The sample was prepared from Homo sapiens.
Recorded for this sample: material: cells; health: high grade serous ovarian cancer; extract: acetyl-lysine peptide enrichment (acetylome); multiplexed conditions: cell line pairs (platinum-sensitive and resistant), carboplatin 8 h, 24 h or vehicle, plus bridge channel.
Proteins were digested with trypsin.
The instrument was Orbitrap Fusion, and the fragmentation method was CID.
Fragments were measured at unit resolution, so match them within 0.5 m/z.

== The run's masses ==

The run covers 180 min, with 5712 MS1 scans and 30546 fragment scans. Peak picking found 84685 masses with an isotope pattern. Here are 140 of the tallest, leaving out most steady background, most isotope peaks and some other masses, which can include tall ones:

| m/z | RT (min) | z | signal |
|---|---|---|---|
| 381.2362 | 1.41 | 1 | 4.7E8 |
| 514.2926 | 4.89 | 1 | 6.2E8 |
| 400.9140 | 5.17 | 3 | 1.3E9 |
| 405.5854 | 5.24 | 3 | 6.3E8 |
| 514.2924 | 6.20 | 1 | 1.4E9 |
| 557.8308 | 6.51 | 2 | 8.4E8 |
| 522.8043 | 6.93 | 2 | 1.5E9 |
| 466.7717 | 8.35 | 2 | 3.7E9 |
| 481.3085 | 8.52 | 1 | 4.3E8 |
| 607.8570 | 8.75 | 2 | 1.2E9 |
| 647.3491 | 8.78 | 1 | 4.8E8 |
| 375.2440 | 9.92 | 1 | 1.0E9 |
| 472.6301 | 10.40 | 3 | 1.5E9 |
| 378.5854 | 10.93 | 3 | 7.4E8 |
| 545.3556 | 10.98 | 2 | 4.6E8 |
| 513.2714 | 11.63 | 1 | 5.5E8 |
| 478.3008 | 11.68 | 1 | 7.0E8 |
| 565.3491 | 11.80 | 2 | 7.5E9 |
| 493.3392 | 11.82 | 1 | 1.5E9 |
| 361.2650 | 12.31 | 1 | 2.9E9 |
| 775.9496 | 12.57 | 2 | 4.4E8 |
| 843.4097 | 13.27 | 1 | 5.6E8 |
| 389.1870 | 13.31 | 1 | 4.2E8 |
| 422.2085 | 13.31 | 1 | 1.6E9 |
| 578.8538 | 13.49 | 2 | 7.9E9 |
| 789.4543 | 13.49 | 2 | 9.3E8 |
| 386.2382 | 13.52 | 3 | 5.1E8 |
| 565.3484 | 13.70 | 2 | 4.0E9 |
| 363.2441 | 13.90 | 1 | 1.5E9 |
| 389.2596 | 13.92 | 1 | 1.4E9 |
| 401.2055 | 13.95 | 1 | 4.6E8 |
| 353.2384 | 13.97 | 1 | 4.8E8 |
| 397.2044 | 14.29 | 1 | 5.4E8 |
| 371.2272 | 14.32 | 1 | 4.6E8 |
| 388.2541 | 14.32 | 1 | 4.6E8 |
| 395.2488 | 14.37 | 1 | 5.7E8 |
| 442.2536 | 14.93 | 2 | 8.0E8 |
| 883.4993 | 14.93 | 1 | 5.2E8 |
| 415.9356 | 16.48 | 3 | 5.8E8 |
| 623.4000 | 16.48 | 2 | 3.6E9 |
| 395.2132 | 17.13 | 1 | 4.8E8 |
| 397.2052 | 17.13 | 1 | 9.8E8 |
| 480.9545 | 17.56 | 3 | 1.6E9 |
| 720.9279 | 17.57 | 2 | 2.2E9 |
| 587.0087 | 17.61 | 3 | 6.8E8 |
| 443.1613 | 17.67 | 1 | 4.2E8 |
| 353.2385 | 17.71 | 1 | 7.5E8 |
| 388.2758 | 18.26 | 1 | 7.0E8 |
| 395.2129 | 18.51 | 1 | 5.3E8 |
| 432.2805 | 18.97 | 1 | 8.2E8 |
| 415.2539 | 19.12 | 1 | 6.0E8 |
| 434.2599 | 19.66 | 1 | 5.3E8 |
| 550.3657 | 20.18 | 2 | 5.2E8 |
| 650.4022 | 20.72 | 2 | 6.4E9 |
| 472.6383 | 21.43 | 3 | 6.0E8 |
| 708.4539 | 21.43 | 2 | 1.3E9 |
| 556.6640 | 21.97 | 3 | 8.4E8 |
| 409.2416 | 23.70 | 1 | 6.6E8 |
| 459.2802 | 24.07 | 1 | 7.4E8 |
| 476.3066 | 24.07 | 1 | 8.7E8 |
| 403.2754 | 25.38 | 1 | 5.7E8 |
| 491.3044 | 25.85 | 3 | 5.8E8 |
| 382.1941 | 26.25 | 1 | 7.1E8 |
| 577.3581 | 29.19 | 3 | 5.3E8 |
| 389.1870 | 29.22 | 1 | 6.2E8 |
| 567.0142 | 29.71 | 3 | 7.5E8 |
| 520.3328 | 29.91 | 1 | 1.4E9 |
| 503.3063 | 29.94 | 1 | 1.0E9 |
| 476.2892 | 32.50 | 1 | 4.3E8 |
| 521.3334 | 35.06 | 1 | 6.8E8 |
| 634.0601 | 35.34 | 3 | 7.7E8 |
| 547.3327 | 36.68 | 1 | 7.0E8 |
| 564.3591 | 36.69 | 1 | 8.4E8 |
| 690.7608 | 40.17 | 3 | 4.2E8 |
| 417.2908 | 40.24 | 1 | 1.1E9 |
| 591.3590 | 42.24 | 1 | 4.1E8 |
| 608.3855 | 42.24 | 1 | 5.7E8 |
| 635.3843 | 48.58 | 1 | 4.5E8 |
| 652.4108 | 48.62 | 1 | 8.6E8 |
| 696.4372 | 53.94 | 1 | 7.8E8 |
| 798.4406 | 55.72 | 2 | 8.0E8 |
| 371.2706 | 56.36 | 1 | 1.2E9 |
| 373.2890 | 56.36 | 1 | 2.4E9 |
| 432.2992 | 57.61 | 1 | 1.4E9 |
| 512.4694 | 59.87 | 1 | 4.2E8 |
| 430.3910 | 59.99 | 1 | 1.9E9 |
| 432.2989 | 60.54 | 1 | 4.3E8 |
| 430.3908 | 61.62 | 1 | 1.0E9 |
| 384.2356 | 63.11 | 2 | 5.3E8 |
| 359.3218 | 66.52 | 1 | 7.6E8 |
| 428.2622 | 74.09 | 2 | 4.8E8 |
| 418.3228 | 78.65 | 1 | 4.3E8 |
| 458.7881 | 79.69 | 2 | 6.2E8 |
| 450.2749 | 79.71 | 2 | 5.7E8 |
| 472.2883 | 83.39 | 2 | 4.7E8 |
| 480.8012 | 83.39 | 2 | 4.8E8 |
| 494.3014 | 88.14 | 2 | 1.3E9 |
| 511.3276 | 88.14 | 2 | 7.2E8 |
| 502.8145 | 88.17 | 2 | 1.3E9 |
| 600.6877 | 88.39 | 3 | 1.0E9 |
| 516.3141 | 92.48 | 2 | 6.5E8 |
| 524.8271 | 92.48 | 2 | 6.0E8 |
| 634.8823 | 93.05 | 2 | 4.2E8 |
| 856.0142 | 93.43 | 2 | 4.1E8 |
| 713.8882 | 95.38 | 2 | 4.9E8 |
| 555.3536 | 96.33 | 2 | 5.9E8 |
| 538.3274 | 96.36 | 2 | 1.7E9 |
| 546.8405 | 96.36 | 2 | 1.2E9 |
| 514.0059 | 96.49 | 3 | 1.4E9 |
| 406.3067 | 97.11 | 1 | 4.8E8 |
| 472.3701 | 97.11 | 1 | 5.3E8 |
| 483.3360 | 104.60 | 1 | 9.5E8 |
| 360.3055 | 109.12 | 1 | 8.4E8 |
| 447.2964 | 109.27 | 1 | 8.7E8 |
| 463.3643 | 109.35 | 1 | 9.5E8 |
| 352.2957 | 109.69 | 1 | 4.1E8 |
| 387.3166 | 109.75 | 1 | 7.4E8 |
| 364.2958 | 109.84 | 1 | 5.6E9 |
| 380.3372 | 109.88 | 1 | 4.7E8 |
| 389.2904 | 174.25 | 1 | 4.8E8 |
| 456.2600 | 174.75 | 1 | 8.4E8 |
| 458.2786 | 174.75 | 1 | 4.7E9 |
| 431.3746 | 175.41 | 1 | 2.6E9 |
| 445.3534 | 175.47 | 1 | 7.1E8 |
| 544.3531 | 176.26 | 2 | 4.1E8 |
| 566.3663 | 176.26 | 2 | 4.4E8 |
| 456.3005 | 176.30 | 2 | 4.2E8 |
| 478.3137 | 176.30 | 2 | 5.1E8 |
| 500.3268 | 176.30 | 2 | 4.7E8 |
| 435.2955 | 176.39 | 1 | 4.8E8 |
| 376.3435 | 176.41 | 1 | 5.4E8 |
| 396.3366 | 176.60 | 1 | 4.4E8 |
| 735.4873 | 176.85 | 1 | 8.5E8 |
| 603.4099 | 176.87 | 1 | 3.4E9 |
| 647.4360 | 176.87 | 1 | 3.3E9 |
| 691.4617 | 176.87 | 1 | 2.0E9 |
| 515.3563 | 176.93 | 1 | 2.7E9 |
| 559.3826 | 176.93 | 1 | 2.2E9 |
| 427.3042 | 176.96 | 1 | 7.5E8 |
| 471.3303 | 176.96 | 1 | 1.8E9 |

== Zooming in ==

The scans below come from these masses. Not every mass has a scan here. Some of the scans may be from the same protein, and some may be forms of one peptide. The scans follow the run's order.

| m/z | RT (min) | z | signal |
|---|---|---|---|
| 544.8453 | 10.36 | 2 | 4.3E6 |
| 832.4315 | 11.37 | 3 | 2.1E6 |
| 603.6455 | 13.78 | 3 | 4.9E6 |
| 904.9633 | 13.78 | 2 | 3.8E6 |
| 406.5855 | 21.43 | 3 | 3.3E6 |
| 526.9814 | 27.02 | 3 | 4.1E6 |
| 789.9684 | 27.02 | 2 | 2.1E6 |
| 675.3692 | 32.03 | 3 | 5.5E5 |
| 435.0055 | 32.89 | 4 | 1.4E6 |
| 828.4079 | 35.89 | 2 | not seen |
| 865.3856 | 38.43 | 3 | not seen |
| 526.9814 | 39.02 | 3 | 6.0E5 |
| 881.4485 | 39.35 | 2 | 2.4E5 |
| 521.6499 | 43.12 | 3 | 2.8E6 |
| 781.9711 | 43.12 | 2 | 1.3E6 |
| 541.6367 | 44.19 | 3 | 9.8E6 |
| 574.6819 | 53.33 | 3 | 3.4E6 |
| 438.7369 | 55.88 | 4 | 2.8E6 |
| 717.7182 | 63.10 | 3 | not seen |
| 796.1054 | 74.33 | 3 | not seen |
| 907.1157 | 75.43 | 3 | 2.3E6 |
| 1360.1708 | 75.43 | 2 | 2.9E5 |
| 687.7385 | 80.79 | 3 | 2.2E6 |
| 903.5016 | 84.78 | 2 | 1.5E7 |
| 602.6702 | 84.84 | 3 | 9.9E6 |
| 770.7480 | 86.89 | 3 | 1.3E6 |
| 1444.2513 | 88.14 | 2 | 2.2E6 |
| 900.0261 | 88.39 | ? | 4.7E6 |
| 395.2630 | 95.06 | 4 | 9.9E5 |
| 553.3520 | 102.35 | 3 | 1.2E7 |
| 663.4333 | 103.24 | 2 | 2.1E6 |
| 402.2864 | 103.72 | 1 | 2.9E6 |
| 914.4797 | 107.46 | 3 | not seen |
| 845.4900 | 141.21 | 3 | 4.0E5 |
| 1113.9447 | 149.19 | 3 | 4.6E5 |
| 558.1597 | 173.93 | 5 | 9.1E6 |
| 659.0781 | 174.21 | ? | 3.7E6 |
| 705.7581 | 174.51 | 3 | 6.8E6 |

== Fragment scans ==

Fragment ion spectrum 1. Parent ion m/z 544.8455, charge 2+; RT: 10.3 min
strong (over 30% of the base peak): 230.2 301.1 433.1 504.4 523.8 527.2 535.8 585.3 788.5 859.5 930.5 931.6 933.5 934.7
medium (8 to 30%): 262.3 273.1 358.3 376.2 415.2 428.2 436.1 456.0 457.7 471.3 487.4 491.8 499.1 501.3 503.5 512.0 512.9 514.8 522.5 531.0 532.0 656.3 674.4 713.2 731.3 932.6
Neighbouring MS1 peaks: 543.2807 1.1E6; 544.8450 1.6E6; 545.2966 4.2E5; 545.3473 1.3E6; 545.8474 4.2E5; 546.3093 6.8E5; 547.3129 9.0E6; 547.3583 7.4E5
Matched peaks: 376.2 -> y(1), 433.1 -> y(2), 504.4 -> y(3), 674.4 -> y(4), 731.3 -> y(5), 788.5 -> y(6), 301.1 -> b(1), 415.2 -> b(3), 585.3 -> b(4), 656.3 -> b(5), 713.2 -> b(6), 273.1 -> a(1), 358.3 -> b(2) or y(1)-H2O, 535.8 -> precursor-H2O^2
Interpretation: [TMT6plex]-AGGK[Acetyl]AGK[TMT6plex]
Certainty: confident, 99%

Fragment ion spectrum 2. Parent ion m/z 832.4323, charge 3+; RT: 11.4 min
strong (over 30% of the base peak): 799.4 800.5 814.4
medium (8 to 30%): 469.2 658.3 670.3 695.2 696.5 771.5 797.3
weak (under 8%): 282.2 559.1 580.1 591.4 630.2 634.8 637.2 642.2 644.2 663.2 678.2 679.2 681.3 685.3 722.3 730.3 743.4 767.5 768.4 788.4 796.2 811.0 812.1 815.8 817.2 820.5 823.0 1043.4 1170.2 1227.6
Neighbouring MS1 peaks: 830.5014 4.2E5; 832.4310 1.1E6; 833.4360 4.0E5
Matched peaks: 730.3 -> y(7), 1043.4 -> y(10), 1227.6 -> y(12), 658.3 -> y(13)^2, 591.4 -> b(8)^2, 670.3 -> a(4)
Interpretation: [TMT6plex]-QSRPANK[Acetyl]QSPSPSEVSQSPGR
Certainty: probable, 90%

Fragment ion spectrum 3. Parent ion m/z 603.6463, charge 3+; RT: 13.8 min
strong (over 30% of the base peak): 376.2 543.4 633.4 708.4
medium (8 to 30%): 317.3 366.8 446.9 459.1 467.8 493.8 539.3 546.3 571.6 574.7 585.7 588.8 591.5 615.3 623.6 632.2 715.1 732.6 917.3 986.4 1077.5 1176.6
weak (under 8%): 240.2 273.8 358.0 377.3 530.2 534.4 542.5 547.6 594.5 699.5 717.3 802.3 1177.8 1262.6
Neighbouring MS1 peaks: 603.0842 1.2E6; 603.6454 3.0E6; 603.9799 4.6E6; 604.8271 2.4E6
Matched peaks: 376.2 -> y(1), 546.3 -> y(2), 273.8 -> y(2)^2, 633.4 -> y(3), 317.3 -> y(3)^2, 732.6 -> y(4), 366.8 -> y(4)^2, 446.9 -> y(5)^2, 547.6 -> y(7)^2, 802.3 -> b(5), 917.3 -> b(6), 459.1 -> b(6)^2, 1077.5 -> b(7), 1176.6 -> b(8), 588.8 -> b(8)^2, 632.2 -> b(9)^2, 717.3 -> b(10)^2, 530.2 -> b(7)-H2O^2, 708.4 -> b(10)-H2O^2, 377.3 -> y(1) iso1
Interpretation: [TMT6plex]-NNQESDC[Carbamidomethyl]VSK[Acetyl]K[TMT6plex]
Certainty: confident, 99%

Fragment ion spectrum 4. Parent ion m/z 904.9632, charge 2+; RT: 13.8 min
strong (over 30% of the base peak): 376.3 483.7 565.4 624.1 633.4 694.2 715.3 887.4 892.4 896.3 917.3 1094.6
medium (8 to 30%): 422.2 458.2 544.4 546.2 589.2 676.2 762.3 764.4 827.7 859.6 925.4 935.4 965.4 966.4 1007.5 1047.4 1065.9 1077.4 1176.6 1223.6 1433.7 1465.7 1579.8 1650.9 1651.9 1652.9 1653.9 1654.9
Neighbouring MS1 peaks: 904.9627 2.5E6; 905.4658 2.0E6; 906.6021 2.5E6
Same neutral mass as scan 3, at another charge and at about the same time. The peaks in common include that scan's b(6), b(7), b(8), y(1), y(2) and y(3).
Matched peaks: 376.3 -> y(1), 546.2 -> y(2), 633.4 -> y(3), 892.4 -> y(5), 1007.5 -> y(6), 1094.6 -> y(7), 1223.6 -> y(8), 676.2 -> y(9)^2, 1465.7 -> y(10), 458.2 -> b(2), 715.3 -> b(4), 917.3 -> b(6), 1077.4 -> b(7), 1176.6 -> b(8), 1433.7 -> b(10), 896.3 -> precursor-H2O^2
Interpretation: [TMT6plex]-NNQESDC[Carbamidomethyl]VSK[Acetyl]K[TMT6plex]
Certainty: confident, 99%

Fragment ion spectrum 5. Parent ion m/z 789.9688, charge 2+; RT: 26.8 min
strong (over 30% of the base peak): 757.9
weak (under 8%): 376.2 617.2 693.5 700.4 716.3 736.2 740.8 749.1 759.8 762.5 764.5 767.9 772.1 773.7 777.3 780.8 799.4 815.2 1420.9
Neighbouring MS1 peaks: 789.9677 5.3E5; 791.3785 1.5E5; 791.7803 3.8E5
Matched peaks: 376.2 -> y(1), 764.5 -> y(4), 617.2 -> b(4), 716.3 -> b(5), 815.2 -> b(6), 780.8 -> precursor-H2O^2
Interpretation: [TMT6plex]-TTGQVVAM[Oxidation]K[Acetyl]K[TMT6plex]
Certainty: probable, 90%

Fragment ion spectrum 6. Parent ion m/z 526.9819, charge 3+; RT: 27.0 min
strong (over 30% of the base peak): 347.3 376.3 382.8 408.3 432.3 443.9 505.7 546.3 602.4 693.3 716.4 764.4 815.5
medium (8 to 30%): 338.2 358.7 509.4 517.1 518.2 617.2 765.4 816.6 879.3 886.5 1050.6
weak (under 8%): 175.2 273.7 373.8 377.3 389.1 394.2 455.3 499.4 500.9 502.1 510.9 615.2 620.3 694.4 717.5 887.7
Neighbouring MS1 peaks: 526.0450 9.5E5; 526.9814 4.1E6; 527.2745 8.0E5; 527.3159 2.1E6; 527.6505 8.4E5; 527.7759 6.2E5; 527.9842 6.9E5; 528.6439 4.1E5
The same neutral mass as scan 5, in a different charge state and at about the same time. Recurring here: scan 5's b(4), b(5), b(6), y(1) and y(4).
Matched peaks: 376.3 -> y(1), 546.3 -> y(2), 273.7 -> y(2)^2, 693.3 -> y(3), 347.3 -> y(3)^2, 764.4 -> y(4), 382.8 -> y(4)^2, 617.2 -> b(4), 716.4 -> b(5), 358.7 -> b(5)^2, 815.5 -> b(6), 408.3 -> b(6)^2, 886.5 -> b(7), 443.9 -> b(7)^2, 517.1 -> b(8)^2, 602.4 -> b(9)^2, 432.3 -> y(5)^2 or b(2), 377.3 -> y(1) iso1, 694.4 -> y(3) iso1, 717.5 -> b(5) iso1, 765.4 -> y(4) iso1, 816.6 -> b(6) iso1
Interpretation: [TMT6plex]-TTGQVVAM[Oxidation]K[Acetyl]K[TMT6plex]
Certainty: confident, 99%

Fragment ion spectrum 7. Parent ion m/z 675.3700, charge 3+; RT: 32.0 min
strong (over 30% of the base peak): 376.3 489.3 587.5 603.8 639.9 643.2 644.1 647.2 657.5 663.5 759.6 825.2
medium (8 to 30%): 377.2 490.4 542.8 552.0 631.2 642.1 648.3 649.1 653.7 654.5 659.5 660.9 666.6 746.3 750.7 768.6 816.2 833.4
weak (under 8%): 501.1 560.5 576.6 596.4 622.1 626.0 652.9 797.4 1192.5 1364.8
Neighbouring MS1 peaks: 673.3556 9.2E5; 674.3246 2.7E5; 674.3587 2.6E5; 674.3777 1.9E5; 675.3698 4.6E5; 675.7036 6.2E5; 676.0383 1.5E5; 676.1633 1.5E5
Matched peaks: 376.3 -> y(1), 659.5 -> y(3), 746.3 -> y(4), 833.4 -> y(5), 797.4 -> y(14)^2, 647.2 -> b(5), 596.4 -> b(11)^2, 639.9 -> b(12)^2, 825.2 -> b(15)^2, 501.1 -> b(9)-H2O^2, 552.0 -> b(10)-H2O^2, 587.5 -> b(11)-H2O^2, 816.2 -> b(15)-H2O^2, 489.3 -> y(2) or b(3), 759.6 -> b(14)-H2O^2 or y(13)-H2O^2, 768.6 -> y(13)^2 or b(14)^2, 377.2 -> y(1) iso1, 648.3 -> b(5) iso1
Interpretation: [TMT6plex]-SDGSAPSTSTASSK[Acetyl]LK[TMT6plex]
Certainty: confident, 99%

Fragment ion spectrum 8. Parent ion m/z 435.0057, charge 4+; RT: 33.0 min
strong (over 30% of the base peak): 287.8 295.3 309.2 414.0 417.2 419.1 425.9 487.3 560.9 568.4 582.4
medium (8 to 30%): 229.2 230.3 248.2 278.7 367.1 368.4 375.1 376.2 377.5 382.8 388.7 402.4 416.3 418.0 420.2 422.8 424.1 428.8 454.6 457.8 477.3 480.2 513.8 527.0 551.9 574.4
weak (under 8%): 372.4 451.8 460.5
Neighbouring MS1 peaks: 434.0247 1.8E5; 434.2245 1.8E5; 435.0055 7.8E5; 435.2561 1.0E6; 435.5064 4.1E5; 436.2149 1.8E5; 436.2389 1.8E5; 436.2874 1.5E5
Matched peaks: 376.2 -> y(1), 477.3 -> y(2), 574.4 -> y(3), 287.8 -> y(3)^2, 487.3 -> y(6)^2, 560.9 -> y(7)^2, 367.1 -> b(1), 480.2 -> b(2), 309.2 -> b(3)^2, 513.8 -> b(6)^2, 582.4 -> b(7)^2
Interpretation: [TMT6plex]-HIHFVYHPTK[TMT6plex]
Certainty: confident, 99%

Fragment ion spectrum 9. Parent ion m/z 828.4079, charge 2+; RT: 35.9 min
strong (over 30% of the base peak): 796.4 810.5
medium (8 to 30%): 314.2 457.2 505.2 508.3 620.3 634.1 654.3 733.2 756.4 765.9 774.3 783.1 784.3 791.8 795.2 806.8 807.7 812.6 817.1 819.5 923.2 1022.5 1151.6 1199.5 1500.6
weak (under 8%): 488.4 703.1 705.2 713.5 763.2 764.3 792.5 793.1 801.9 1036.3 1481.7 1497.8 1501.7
Matched peaks: 505.2 -> y(4), 634.1 -> y(5), 763.2 -> y(6), 923.2 -> y(7), 1036.3 -> y(8), 1199.5 -> y(9), 457.2 -> b(2), 620.3 -> b(3), 733.2 -> b(4), 1022.5 -> b(6), 1151.6 -> b(7), 1481.7 -> b(10), 705.2 -> a(4), 819.5 -> precursor-H2O^2
Interpretation: [TMT6plex]-GK[Acetyl]YIC[Carbamidomethyl]EEC[Carbamidomethyl]GIR
Certainty: confident, 99%

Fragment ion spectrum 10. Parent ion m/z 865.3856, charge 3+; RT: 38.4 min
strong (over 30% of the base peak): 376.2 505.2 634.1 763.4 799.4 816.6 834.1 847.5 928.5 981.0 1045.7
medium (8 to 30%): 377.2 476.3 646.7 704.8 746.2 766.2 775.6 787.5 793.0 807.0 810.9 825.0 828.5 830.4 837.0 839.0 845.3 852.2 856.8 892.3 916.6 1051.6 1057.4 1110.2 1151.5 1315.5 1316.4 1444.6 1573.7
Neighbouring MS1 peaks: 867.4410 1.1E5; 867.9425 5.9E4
Matched peaks: 376.2 -> y(1), 505.2 -> y(2), 634.1 -> y(3), 763.4 -> y(4), 892.3 -> y(5), 704.8 -> y(9)^2, 834.1 -> y(11)^2, 799.4 -> b(5), 928.5 -> b(6), 1057.4 -> b(7), 1315.5 -> b(9), 1444.6 -> b(10), 1573.7 -> b(11), 787.5 -> b(11)^2, 852.2 -> b(12)^2, 916.6 -> b(13)^2, 981.0 -> b(14)^2, 1045.7 -> b(15)^2, 1110.2 -> b(16)^2, 825.0 -> y(11)-H2O^2, 1316.4 -> b(9) iso1
Interpretation: [TMT6plex]-DEPEVEEEEEEEEEEEK[TMT6plex]
Certainty: confident, 99%

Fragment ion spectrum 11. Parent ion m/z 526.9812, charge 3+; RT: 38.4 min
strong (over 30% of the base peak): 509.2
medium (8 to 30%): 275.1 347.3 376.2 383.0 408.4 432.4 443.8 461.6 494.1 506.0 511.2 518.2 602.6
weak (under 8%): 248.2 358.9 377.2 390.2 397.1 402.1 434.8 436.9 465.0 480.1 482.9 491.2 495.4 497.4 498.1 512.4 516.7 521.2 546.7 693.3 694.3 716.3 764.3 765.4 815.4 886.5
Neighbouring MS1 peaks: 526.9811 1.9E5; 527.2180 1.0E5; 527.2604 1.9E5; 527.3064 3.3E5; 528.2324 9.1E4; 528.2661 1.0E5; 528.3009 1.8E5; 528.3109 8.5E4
The same neutral mass as scan 5, at another charge, but 12 min later. Recurring here: scan 5's b(5), b(6), y(1) and y(4).
Matched peaks: 376.2 -> y(1), 693.3 -> y(3), 347.3 -> y(3)^2, 764.3 -> y(4), 383.0 -> y(4)^2, 432.4 -> y(5)^2, 716.3 -> b(5), 815.4 -> b(6), 408.4 -> b(6)^2, 886.5 -> b(7), 443.8 -> b(7)^2, 602.6 -> b(9)^2, 377.2 -> y(1) iso1, 765.4 -> y(4) iso1
Interpretation: [TMT6plex]-TTGQVVAM[Oxidation]K[Acetyl]K[TMT6plex]
Certainty: confident, 99%

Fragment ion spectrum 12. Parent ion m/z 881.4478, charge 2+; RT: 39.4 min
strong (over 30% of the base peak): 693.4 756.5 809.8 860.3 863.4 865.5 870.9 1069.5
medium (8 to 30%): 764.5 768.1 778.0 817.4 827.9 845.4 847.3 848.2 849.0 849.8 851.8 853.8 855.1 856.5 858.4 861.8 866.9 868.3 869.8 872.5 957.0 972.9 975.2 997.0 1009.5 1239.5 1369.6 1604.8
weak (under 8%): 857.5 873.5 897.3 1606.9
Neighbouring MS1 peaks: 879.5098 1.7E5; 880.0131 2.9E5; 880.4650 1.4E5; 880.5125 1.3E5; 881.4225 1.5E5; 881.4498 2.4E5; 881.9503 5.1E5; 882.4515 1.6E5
Matched peaks: 693.4 -> y(3), 865.5 -> y(5), 1369.6 -> y(9), 768.1 -> b(4), 897.3 -> b(5), 1069.5 -> b(7), 1239.5 -> b(8), 872.5 -> precursor-H2O^2
Interpretation: [TMT6plex]-YSC[Carbamidomethyl]QEGDK[Acetyl]FK[TMT6plex]
Certainty: confident, 99%

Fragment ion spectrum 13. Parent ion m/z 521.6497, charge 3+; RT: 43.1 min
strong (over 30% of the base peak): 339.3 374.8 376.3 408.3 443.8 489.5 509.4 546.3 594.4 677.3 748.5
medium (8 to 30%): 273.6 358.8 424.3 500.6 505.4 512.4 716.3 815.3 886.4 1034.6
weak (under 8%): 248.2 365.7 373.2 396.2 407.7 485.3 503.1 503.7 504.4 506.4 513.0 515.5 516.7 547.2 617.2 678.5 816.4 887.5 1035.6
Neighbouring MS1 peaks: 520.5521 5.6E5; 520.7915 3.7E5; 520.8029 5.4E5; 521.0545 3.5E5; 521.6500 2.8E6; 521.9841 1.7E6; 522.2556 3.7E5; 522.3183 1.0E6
Against scan 11, the neutral mass is about 15.99 Da lighter. The peaks in common include that scan's b(5), b(6), b(6)^2, b(7), b(7)^2 and y(1). Shifted by that mass, divided by the ion's charge: that scan's b(9)^2 to 594.4, y(3) to 677.3, y(3)^2 to 339.3, y(4) to 748.5, y(4)^2 to 374.8.
Matched peaks: 376.3 -> y(1), 546.3 -> y(2), 273.6 -> y(2)^2, 677.3 -> y(3), 339.3 -> y(3)^2, 748.5 -> y(4), 374.8 -> y(4)^2, 424.3 -> y(5)^2, 617.2 -> b(4), 716.3 -> b(5), 358.8 -> b(5)^2, 815.3 -> b(6), 408.3 -> b(6)^2, 886.4 -> b(7), 443.8 -> b(7)^2, 509.4 -> b(8)^2, 594.4 -> b(9)^2, 500.6 -> b(8)-H2O^2 or b(8)-NH3^2, 515.5 -> precursor-H2O^3, 547.2 -> y(2) iso1, 678.5 -> y(3) iso1, 816.4 -> b(6) iso1, 887.5 -> b(7) iso1
Interpretation: [TMT6plex]-TTGQVVAMK[Acetyl]K[TMT6plex]
Certainty: confident, 99%

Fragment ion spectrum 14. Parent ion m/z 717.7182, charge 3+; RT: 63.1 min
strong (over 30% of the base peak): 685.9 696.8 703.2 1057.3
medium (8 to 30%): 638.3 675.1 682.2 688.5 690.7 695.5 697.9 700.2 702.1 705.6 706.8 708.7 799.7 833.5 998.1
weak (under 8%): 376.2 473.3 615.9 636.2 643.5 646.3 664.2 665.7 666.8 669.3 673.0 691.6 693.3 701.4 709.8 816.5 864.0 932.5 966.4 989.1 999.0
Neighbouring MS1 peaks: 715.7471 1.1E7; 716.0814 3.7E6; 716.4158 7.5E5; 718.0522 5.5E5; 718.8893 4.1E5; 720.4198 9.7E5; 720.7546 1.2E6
Matched peaks: 646.3 -> b(4), 703.2 -> b(5), 816.5 -> b(6), 615.9 -> b(9)^2, 864.0 -> b(13)^2, 932.5 -> b(14)^2, 989.1 -> b(15)^2
Interpretation: [TMT6plex]-IFVGGIK[Acetyl]EDTEEHHLR
Certainty: possible, 50%
Alternative assignments: [TMT6plex]-LFVGGIK[Acetyl]EDTEEHHLR, possible, 50%
I/L variants: identical fragment masses.

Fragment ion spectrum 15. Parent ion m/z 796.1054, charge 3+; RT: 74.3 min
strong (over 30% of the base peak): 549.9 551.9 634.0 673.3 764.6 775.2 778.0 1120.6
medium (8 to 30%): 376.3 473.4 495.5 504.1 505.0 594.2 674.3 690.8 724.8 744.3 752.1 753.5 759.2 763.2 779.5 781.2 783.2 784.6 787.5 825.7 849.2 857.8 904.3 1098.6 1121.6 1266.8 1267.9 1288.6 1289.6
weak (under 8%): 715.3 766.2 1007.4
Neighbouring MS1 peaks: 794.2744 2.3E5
Matched peaks: 376.3 -> y(1), 673.3 -> y(4), 744.3 -> y(5), 1098.6 -> y(8), 549.9 -> y(8)^2, 1266.8 -> y(10), 634.0 -> y(10)^2, 1007.4 -> b(8), 1120.6 -> b(9), 1288.6 -> b(11), 857.8 -> b(15)^2, 551.9 -> b(9)-H2O^2, 674.3 -> y(4) iso1, 1121.6 -> b(9) iso1, 1267.9 -> y(10) iso1, 1289.6 -> b(11) iso1
Interpretation: [TMT6plex]-AAGNSEFTLPAPSK[Acetyl]APAEK[TMT6plex]
Certainty: probable, 90%

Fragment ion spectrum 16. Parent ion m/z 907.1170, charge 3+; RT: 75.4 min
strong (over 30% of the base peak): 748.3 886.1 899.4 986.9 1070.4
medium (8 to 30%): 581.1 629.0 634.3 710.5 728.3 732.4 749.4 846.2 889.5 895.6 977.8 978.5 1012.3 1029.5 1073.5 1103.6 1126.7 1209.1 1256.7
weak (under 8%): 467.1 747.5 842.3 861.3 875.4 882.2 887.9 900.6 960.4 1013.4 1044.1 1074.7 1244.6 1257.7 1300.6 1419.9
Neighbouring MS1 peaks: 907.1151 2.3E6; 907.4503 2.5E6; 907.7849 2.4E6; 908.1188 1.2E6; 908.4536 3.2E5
Matched peaks: 467.1 -> y(3), 581.1 -> y(4), 728.3 -> y(5), 842.3 -> y(6), 899.4 -> y(7), 1012.3 -> y(8), 1126.7 -> y(9), 1300.6 -> y(11), 732.4 -> y(12)^2, 889.5 -> y(15)^2, 986.9 -> y(17)^2, 634.3 -> b(3), 748.3 -> b(4), 1029.5 -> b(7), 1256.7 -> b(9), 629.0 -> b(9)^2, 1419.9 -> b(10), 710.5 -> b(10)^2, 1070.4 -> b(17)^2, 882.2 -> y(7)-NH3, 846.2 -> y(14)^2 or b(13)-NH3^2, 749.4 -> b(4) iso1, 1013.4 -> y(8) iso1, 1257.7 -> b(9) iso1
Interpretation: [TMT6plex]-QIYNPPSGK[Acetyl]YSSNLGNFNYER
Certainty: confident, 99%

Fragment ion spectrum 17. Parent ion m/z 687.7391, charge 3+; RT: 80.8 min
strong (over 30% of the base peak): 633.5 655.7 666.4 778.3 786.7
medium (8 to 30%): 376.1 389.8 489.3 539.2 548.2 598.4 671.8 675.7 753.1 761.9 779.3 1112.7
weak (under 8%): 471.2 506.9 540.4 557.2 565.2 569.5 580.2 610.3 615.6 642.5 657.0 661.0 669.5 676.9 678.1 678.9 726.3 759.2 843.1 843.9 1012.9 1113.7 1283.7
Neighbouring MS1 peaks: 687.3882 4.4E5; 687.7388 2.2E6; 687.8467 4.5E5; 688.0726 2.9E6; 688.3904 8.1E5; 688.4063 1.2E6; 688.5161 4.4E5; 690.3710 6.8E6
Matched peaks: 376.1 -> y(1), 539.2 -> y(2), 778.3 -> y(5), 389.8 -> y(5)^2, 471.2 -> b(7)^2, 506.9 -> b(8)^2, 557.2 -> b(9)^2, 1283.7 -> b(10), 642.5 -> b(10)^2, 726.3 -> b(12)^2, 761.9 -> b(13)^2, 548.2 -> b(9)-H2O^2, 633.5 -> b(10)-H2O^2, 753.1 -> b(13)-H2O^2, 666.4 -> y(10)-NH3^2 or y(10)-H2O^2, 779.3 -> y(5) iso1
Interpretation: [TMT6plex]-EGVVVEVATK[Acetyl]PAAYK[TMT6plex]
Certainty: probable, 90%

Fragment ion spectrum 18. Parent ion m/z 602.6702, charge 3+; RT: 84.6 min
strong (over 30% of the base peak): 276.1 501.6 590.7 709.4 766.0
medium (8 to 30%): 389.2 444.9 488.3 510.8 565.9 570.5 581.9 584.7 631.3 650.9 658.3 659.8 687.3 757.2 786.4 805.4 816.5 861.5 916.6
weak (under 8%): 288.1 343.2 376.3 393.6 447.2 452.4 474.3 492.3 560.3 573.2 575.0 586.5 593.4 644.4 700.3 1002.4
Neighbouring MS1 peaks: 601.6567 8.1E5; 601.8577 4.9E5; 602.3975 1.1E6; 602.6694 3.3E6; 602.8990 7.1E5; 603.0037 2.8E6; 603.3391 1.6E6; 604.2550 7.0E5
Matched peaks: 276.1 -> y(2), 389.2 -> y(3), 488.3 -> y(4), 658.3 -> y(5), 805.4 -> y(6), 510.8 -> y(8)^2, 560.3 -> y(9)^2, 687.3 -> b(5), 786.4 -> b(6), 501.6 -> b(8)^2, 575.0 -> b(9)^2, 659.8 -> b(10)^2, 709.4 -> b(11)^2, 766.0 -> b(12)^2, 816.5 -> b(13)^2, 444.9 -> y(7)-H2O^2, 1002.4 -> y(8)-H2O, 492.3 -> b(8)-H2O^2, 565.9 -> b(9)-H2O^2, 650.9 -> b(10)-H2O^2, 700.3 -> b(11)-H2O^2
Interpretation: [TMT6plex]-AVDDGVNTFK[Acetyl]VLTR
Certainty: confident, 99%

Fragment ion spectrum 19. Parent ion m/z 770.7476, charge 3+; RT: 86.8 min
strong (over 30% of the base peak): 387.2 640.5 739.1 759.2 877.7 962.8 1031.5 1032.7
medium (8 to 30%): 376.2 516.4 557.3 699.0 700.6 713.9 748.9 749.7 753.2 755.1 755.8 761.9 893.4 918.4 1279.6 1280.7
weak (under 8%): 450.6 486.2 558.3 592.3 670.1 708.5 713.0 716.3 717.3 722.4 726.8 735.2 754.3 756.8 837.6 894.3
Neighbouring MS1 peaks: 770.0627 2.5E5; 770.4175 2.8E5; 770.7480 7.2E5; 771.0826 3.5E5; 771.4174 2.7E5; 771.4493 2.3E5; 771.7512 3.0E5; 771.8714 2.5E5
Matched peaks: 557.3 -> y(4), 1279.6 -> y(11), 640.5 -> y(11)^2, 486.2 -> b(3), 918.4 -> b(7), 1031.5 -> b(8), 516.4 -> b(8)^2, 713.9 -> b(12)^2, 877.7 -> b(15)^2, 962.8 -> b(16)^2, 387.2 -> y(3) or a(2), 558.3 -> y(4) iso1, 1280.7 -> y(11) iso1
Interpretation: [TMT6plex]-QGAPTSFLPPEASQLK[Acetyl]PDR
Certainty: probable, 90%

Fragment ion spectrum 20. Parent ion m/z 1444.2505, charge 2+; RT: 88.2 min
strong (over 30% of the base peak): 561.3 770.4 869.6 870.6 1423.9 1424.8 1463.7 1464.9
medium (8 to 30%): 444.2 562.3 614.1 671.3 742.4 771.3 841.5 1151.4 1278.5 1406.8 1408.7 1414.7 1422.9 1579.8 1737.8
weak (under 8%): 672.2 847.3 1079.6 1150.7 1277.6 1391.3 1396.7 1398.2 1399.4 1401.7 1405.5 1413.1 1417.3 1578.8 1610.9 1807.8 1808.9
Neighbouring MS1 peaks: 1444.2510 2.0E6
Matched peaks: 561.3 -> y(5), 1277.6 -> y(12), 1463.7 -> y(14), 1578.8 -> y(15), 1807.8 -> y(18), 444.2 -> b(2), 671.3 -> b(4), 770.4 -> b(5), 869.6 -> b(6), 1079.6 -> b(8), 1150.7 -> b(9), 1423.9 -> b(12), 742.4 -> a(5), 841.5 -> a(6), 1406.8 -> b(12)-NH3 or y(13), 562.3 -> y(5) iso1, 672.2 -> b(4) iso1, 771.3 -> b(5) iso1, 870.6 -> b(6) iso1, 1464.9 -> y(14) iso1, 1808.9 -> y(18) iso1
Interpretation: [TMT6plex]-VDK[Acetyl]GVVPLAGTDGETTTQGLDGLSER with an M+1 precursor
Certainty: probable, 90%

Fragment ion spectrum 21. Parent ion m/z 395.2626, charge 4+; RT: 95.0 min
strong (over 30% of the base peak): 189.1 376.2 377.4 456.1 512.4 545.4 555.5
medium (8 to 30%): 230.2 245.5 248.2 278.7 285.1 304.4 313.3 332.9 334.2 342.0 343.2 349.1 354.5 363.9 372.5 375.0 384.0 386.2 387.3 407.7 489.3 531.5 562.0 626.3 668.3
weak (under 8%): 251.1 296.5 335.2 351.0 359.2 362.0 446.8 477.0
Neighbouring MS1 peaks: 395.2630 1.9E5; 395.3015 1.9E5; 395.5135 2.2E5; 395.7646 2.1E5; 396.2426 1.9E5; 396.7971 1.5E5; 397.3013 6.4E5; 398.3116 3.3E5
Matched peaks: 376.2 -> y(1), 489.3 -> y(2), 626.3 -> y(3), 387.3 -> y(4)^2, 456.1 -> y(5)^2, 304.4 -> y(5)^3, 512.4 -> y(6)^2, 562.0 -> y(7)^2, 668.3 -> b(4), 477.0 -> b(6)^2, 545.4 -> b(7)^2, 359.2 -> y(1)-NH3, 446.8 -> y(5)-H2O^2
Interpretation: [TMT6plex]-IIVLHFHLK[TMT6plex]
Certainty: confident, 99%

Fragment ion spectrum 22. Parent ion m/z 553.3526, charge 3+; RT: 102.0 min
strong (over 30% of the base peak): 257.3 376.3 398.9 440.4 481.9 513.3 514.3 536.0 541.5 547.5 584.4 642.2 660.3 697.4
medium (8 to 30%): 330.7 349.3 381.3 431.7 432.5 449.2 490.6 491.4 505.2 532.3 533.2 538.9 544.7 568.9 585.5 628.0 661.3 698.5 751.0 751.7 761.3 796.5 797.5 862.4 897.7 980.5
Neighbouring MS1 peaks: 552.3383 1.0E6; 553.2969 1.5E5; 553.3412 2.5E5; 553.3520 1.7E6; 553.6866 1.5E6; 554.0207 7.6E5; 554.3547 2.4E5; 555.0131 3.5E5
Matched peaks: 376.3 -> y(1), 513.3 -> y(2), 257.3 -> y(2)^2, 660.3 -> y(3), 330.7 -> y(3)^2, 761.3 -> y(4), 381.3 -> y(4)^2, 862.4 -> y(5), 431.7 -> y(5)^2, 584.4 -> b(4), 697.4 -> b(5), 349.3 -> b(5)^2, 796.5 -> b(6), 398.9 -> b(6)^2, 449.2 -> b(7)^2, 440.4 -> b(7)-H2O^2, 980.5 -> b(8)-H2O, 642.2 -> b(10)^2 or y(3)-H2O, 547.5 -> precursor-H2O^3, 514.3 -> y(2) iso1, 585.5 -> b(4) iso1, 661.3 -> y(3) iso1, 698.5 -> b(5) iso1, 797.5 -> b(6) iso1
Interpretation: [TMT6plex]-ALAVLVTTFHK[TMT6plex]
Certainty: confident, 99%

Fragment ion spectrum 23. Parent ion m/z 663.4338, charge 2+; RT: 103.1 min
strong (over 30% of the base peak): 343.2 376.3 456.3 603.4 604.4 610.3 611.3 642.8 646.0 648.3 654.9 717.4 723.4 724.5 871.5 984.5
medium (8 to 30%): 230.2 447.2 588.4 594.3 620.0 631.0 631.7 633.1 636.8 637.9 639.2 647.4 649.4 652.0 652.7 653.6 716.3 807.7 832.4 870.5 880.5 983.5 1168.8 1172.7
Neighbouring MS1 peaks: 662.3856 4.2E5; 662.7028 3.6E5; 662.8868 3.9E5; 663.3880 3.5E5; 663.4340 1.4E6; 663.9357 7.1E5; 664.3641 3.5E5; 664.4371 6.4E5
Matched peaks: 376.3 -> y(1), 447.2 -> y(2), 610.3 -> y(3), 723.4 -> y(4), 870.5 -> y(5), 983.5 -> y(6), 343.2 -> b(1), 456.3 -> b(2), 603.4 -> b(3), 716.3 -> b(4), 654.9 -> precursor-H2O^2
Interpretation: [TMT6plex]-ILFIYAK[TMT6plex]
Certainty: confident, 99%

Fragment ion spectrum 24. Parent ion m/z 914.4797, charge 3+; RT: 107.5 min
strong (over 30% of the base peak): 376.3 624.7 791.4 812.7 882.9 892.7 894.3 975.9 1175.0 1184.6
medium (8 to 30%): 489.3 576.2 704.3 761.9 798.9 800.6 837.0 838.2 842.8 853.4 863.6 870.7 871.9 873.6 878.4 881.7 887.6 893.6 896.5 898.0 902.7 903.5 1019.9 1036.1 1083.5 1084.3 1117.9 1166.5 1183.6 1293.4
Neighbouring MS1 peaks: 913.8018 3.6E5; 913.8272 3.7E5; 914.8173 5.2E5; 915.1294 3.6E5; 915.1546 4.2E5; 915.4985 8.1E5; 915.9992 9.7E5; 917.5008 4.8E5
Matched peaks: 376.3 -> y(1), 489.3 -> y(2), 576.2 -> y(3), 704.3 -> y(5), 791.4 -> y(6), 975.9 -> b(15)^2, 1019.9 -> b(16)^2, 1083.5 -> b(18)^2
Interpretation: [TMT6plex]-EAYPEEAYIADLDAK[Acetyl]SGASLK[TMT6plex]
Certainty: probable, 90%

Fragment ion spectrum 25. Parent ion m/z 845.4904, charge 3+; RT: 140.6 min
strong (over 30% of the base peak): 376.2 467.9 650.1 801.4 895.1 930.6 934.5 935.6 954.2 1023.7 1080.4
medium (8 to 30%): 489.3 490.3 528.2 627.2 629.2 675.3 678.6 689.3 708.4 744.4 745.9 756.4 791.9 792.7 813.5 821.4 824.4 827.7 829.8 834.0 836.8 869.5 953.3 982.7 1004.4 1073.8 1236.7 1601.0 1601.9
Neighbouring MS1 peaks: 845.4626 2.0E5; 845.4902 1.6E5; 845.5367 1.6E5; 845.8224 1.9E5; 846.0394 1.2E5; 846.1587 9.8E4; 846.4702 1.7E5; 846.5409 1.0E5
Matched peaks: 376.2 -> y(1), 627.2 -> y(4), 934.5 -> y(7), 467.9 -> y(7)^2, 650.1 -> y(11)^2, 678.6 -> y(12)^2, 953.3 -> y(17)^2, 1004.4 -> y(18)^2, 528.2 -> b(6), 629.2 -> b(7), 1236.7 -> b(13), 744.4 -> b(16)^2, 1601.0 -> b(17), 801.4 -> b(17)^2, 1080.4 -> b(23)^2, 708.4 -> b(8)-H2O, 821.4 -> b(9)-H2O, 791.9 -> b(17)-H2O^2, 935.6 -> y(7) iso1, 1601.9 -> b(17) iso1
Interpretation: [Acetyl]-ATGANATPLGK[Acetyl]LGPPGLPPLPGPK[TMT6plex]
Certainty: probable, 90%

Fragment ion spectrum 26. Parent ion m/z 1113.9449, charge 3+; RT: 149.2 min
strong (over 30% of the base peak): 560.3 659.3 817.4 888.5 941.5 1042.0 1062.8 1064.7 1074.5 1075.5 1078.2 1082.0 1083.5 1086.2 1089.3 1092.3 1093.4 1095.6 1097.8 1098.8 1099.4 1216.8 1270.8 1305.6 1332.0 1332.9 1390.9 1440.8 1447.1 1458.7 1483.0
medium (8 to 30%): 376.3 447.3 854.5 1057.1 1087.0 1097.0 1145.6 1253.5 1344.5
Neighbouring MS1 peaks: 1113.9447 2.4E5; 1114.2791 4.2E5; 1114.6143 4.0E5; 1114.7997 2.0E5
Matched peaks: 376.3 -> y(1), 447.3 -> y(2), 560.3 -> y(3), 659.3 -> y(4), 817.4 -> y(6), 888.5 -> y(7), 1074.5 -> y(9), 1145.6 -> y(10), 1216.8 -> y(11), 1344.5 -> y(12), 1458.7 -> y(13), 854.5 -> b(6), 1440.8 -> b(11), 1062.8 -> b(17)^2, 1097.8 -> b(18)^2, 1305.6 -> b(23)^2, 1390.9 -> b(25)^2, 1447.1 -> b(26)^2, 1483.0 -> b(27)^2, 941.5 -> b(7) or b(15)^2, 1075.5 -> y(9) iso1
Interpretation: [TMT6plex]-QAQILASEAEK[Acetyl]AEQINQAAGEASAVLAK[TMT6plex]
Certainty: confident, 99%

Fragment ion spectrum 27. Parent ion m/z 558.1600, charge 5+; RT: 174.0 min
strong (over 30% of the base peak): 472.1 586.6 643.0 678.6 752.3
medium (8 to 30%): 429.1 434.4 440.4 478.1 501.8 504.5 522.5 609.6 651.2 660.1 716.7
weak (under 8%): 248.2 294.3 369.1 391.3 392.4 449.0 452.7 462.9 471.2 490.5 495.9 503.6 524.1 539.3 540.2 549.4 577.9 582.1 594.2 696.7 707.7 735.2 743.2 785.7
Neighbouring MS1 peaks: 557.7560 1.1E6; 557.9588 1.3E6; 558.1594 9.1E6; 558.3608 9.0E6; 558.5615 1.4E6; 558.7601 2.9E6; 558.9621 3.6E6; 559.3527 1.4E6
Matched peaks: 449.0 -> y(5)^2, 522.5 -> y(6)^2, 586.6 -> y(8)^2, 643.0 -> y(9)^2, 429.1 -> y(9)^3, 678.6 -> y(10)^2, 452.7 -> y(10)^3, 735.2 -> y(11)^2, 490.5 -> y(11)^3, 785.7 -> y(12)^2, 524.1 -> y(12)^3, 294.3 -> b(1)^2, 504.5 -> b(5)^2, 609.6 -> b(7)^2, 660.1 -> b(8)^2, 716.7 -> b(9)^2, 752.3 -> b(10)^2, 707.7 -> b(9)-H2O^2, 743.2 -> b(10)-H2O^2
Interpretation: [TMT6plex]-K[TMT6plex]LPPLPLTLALGAFLNHRK[TMT6plex]
Certainty: confident, 99%

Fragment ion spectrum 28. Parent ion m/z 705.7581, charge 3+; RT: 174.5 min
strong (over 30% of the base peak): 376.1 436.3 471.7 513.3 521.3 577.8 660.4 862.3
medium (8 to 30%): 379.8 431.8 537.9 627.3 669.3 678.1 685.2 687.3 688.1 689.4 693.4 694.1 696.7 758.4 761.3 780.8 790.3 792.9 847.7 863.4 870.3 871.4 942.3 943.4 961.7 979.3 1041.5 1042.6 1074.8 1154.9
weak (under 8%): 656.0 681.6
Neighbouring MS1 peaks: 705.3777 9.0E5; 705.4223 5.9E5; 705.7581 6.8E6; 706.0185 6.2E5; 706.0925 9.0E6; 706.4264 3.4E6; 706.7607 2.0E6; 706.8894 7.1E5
Compared with scan 22, this peptide measures about 457.22 Da heavier. Recurring here: that scan's y(1), y(2), y(3), y(4), y(5) and y(5)^2. Shifted by that mass, divided by the ion's charge: scan 22's b(4) to 1041.5 (b(8) here), b(5)^2 to 577.8 (b(9)^2 here), b(6)^2 to 627.3 (b(10)^2 here), b(7)^2 to 678.1 (b(11)^2 here).
Matched peaks: 376.1 -> y(1), 513.3 -> y(2), 660.4 -> y(3), 761.3 -> y(4), 862.3 -> y(5), 431.8 -> y(5)^2, 961.7 -> y(6), 537.9 -> y(7)^2, 687.3 -> b(4), 758.4 -> b(5), 436.3 -> b(6)^2, 942.3 -> b(7), 471.7 -> b(7)^2, 1041.5 -> b(8), 521.3 -> b(8)^2, 577.8 -> b(9)^2, 627.3 -> b(10)^2, 678.1 -> b(11)^2, 870.3 -> b(14)^2, 792.9 -> b(13)-H2O^2, 863.4 -> y(5) iso1, 943.4 -> b(7) iso1, 1042.6 -> b(8) iso1
Interpretation: [TMT6plex]-SLEQALAVLVTTFHK[TMT6plex]
Certainty: confident, 99%

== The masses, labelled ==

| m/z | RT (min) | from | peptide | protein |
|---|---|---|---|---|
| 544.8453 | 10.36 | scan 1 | [TMT6plex]-AGGK[Acetyl]AGK[TMT6plex] | H2AZ1 (or a close relative) |
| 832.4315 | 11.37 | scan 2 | [TMT6plex]-QSRPANK[Acetyl]QSPSPSEVSQSPGR | BRPF1 |
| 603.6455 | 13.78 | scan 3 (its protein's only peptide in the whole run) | [TMT6plex]-NNQESDC[Carbamidomethyl]VSK[Acetyl]K[TMT6plex] | PGP (rests on one peptide) |
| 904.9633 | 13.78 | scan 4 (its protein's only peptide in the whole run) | [TMT6plex]-NNQESDC[Carbamidomethyl]VSK[Acetyl]K[TMT6plex] | PGP (rests on one peptide) |
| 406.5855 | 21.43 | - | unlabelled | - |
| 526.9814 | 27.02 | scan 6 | [TMT6plex]-TTGQVVAM[Oxidation]K[Acetyl]K[TMT6plex] | CDK1 |
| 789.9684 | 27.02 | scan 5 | [TMT6plex]-TTGQVVAM[Oxidation]K[Acetyl]K[TMT6plex] | CDK1 |
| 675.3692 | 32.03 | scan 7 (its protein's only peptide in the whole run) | [TMT6plex]-SDGSAPSTSTASSK[Acetyl]LK[TMT6plex] | RBM15 (rests on one peptide) |
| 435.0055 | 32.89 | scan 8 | [TMT6plex]-HIHFVYHPTK[TMT6plex] | ARHGAP35 |
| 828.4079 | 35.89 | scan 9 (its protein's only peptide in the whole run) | [TMT6plex]-GK[Acetyl]YIC[Carbamidomethyl]EEC[Carbamidomethyl]GIR | HIVEP1 (or a close relative) (rests on one peptide) |
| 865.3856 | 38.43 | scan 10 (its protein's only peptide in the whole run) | [TMT6plex]-DEPEVEEEEEEEEEEEK[TMT6plex] | SLC4A1AP (rests on one peptide) |
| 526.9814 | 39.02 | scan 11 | [TMT6plex]-TTGQVVAM[Oxidation]K[Acetyl]K[TMT6plex] | CDK1 |
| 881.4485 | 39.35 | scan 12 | [TMT6plex]-YSC[Carbamidomethyl]QEGDK[Acetyl]FK[TMT6plex] | S100A2 |
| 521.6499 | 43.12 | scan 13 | [TMT6plex]-TTGQVVAMK[Acetyl]K[TMT6plex] | CDK1 |
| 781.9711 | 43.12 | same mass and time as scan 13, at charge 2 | [TMT6plex]-TTGQVVAMK[Acetyl]K[TMT6plex] | CDK1 |
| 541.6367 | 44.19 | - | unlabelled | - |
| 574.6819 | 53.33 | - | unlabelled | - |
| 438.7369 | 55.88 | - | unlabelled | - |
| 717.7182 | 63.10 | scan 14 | [TMT6plex]-IFVGGIK[Acetyl]EDTEEHHLR (I or L uncertain) | HNRNPA2B1 (or a close relative) |
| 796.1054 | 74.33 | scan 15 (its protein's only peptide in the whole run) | [TMT6plex]-AAGNSEFTLPAPSK[Acetyl]APAEK[TMT6plex] | UBN1 (rests on one peptide) |
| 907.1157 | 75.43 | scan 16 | [TMT6plex]-QIYNPPSGK[Acetyl]YSSNLGNFNYER | a variant or close relative of API5 |
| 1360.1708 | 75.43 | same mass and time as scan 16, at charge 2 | [TMT6plex]-QIYNPPSGK[Acetyl]YSSNLGNFNYER | a variant or close relative of API5 |
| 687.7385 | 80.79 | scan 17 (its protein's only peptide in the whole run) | [TMT6plex]-EGVVVEVATK[Acetyl]PAAYK[TMT6plex] | CIC (rests on one peptide) |
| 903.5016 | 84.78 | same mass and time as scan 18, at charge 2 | [TMT6plex]-AVDDGVNTFK[Acetyl]VLTR | CCT8 |
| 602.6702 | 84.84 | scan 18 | [TMT6plex]-AVDDGVNTFK[Acetyl]VLTR | CCT8 |
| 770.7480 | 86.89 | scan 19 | [TMT6plex]-QGAPTSFLPPEASQLK[Acetyl]PDR | HNRNPUL1 |
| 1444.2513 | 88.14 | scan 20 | [TMT6plex]-VDK[Acetyl]GVVPLAGTDGETTTQGLDGLSER with an M+1 precursor | ALDOC |
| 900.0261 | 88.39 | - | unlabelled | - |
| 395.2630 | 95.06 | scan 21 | [TMT6plex]-IIVLHFHLK[TMT6plex] | SUPT16H |
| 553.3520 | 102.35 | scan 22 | [TMT6plex]-ALAVLVTTFHK[TMT6plex] | S100A2 |
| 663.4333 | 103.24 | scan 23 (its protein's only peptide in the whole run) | [TMT6plex]-ILFIYAK[TMT6plex] | TBC1D13 (rests on one peptide) |
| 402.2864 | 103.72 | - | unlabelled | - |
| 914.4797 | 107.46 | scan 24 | [TMT6plex]-EAYPEEAYIADLDAK[Acetyl]SGASLK[TMT6plex] | ACLY |
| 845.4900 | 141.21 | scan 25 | [Acetyl]-ATGANATPLGK[Acetyl]LGPPGLPPLPGPK[TMT6plex] | SF1 |
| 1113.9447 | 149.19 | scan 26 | [TMT6plex]-QAQILASEAEK[Acetyl]AEQINQAAGEASAVLAK[TMT6plex] | STOML2 |
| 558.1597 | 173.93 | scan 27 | [TMT6plex]-K[TMT6plex]LPPLPLTLALGAFLNHRK[TMT6plex] | TOMM40 |
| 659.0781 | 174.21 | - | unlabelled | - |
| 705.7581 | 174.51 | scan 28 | [TMT6plex]-SLEQALAVLVTTFHK[TMT6plex] | S100A2 |

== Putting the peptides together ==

- Scans 12, 22 and 28: 3 peptides of Protein S100-A2 (S100A2, P29034). These scans cover residues 5-29 of its 98 residues.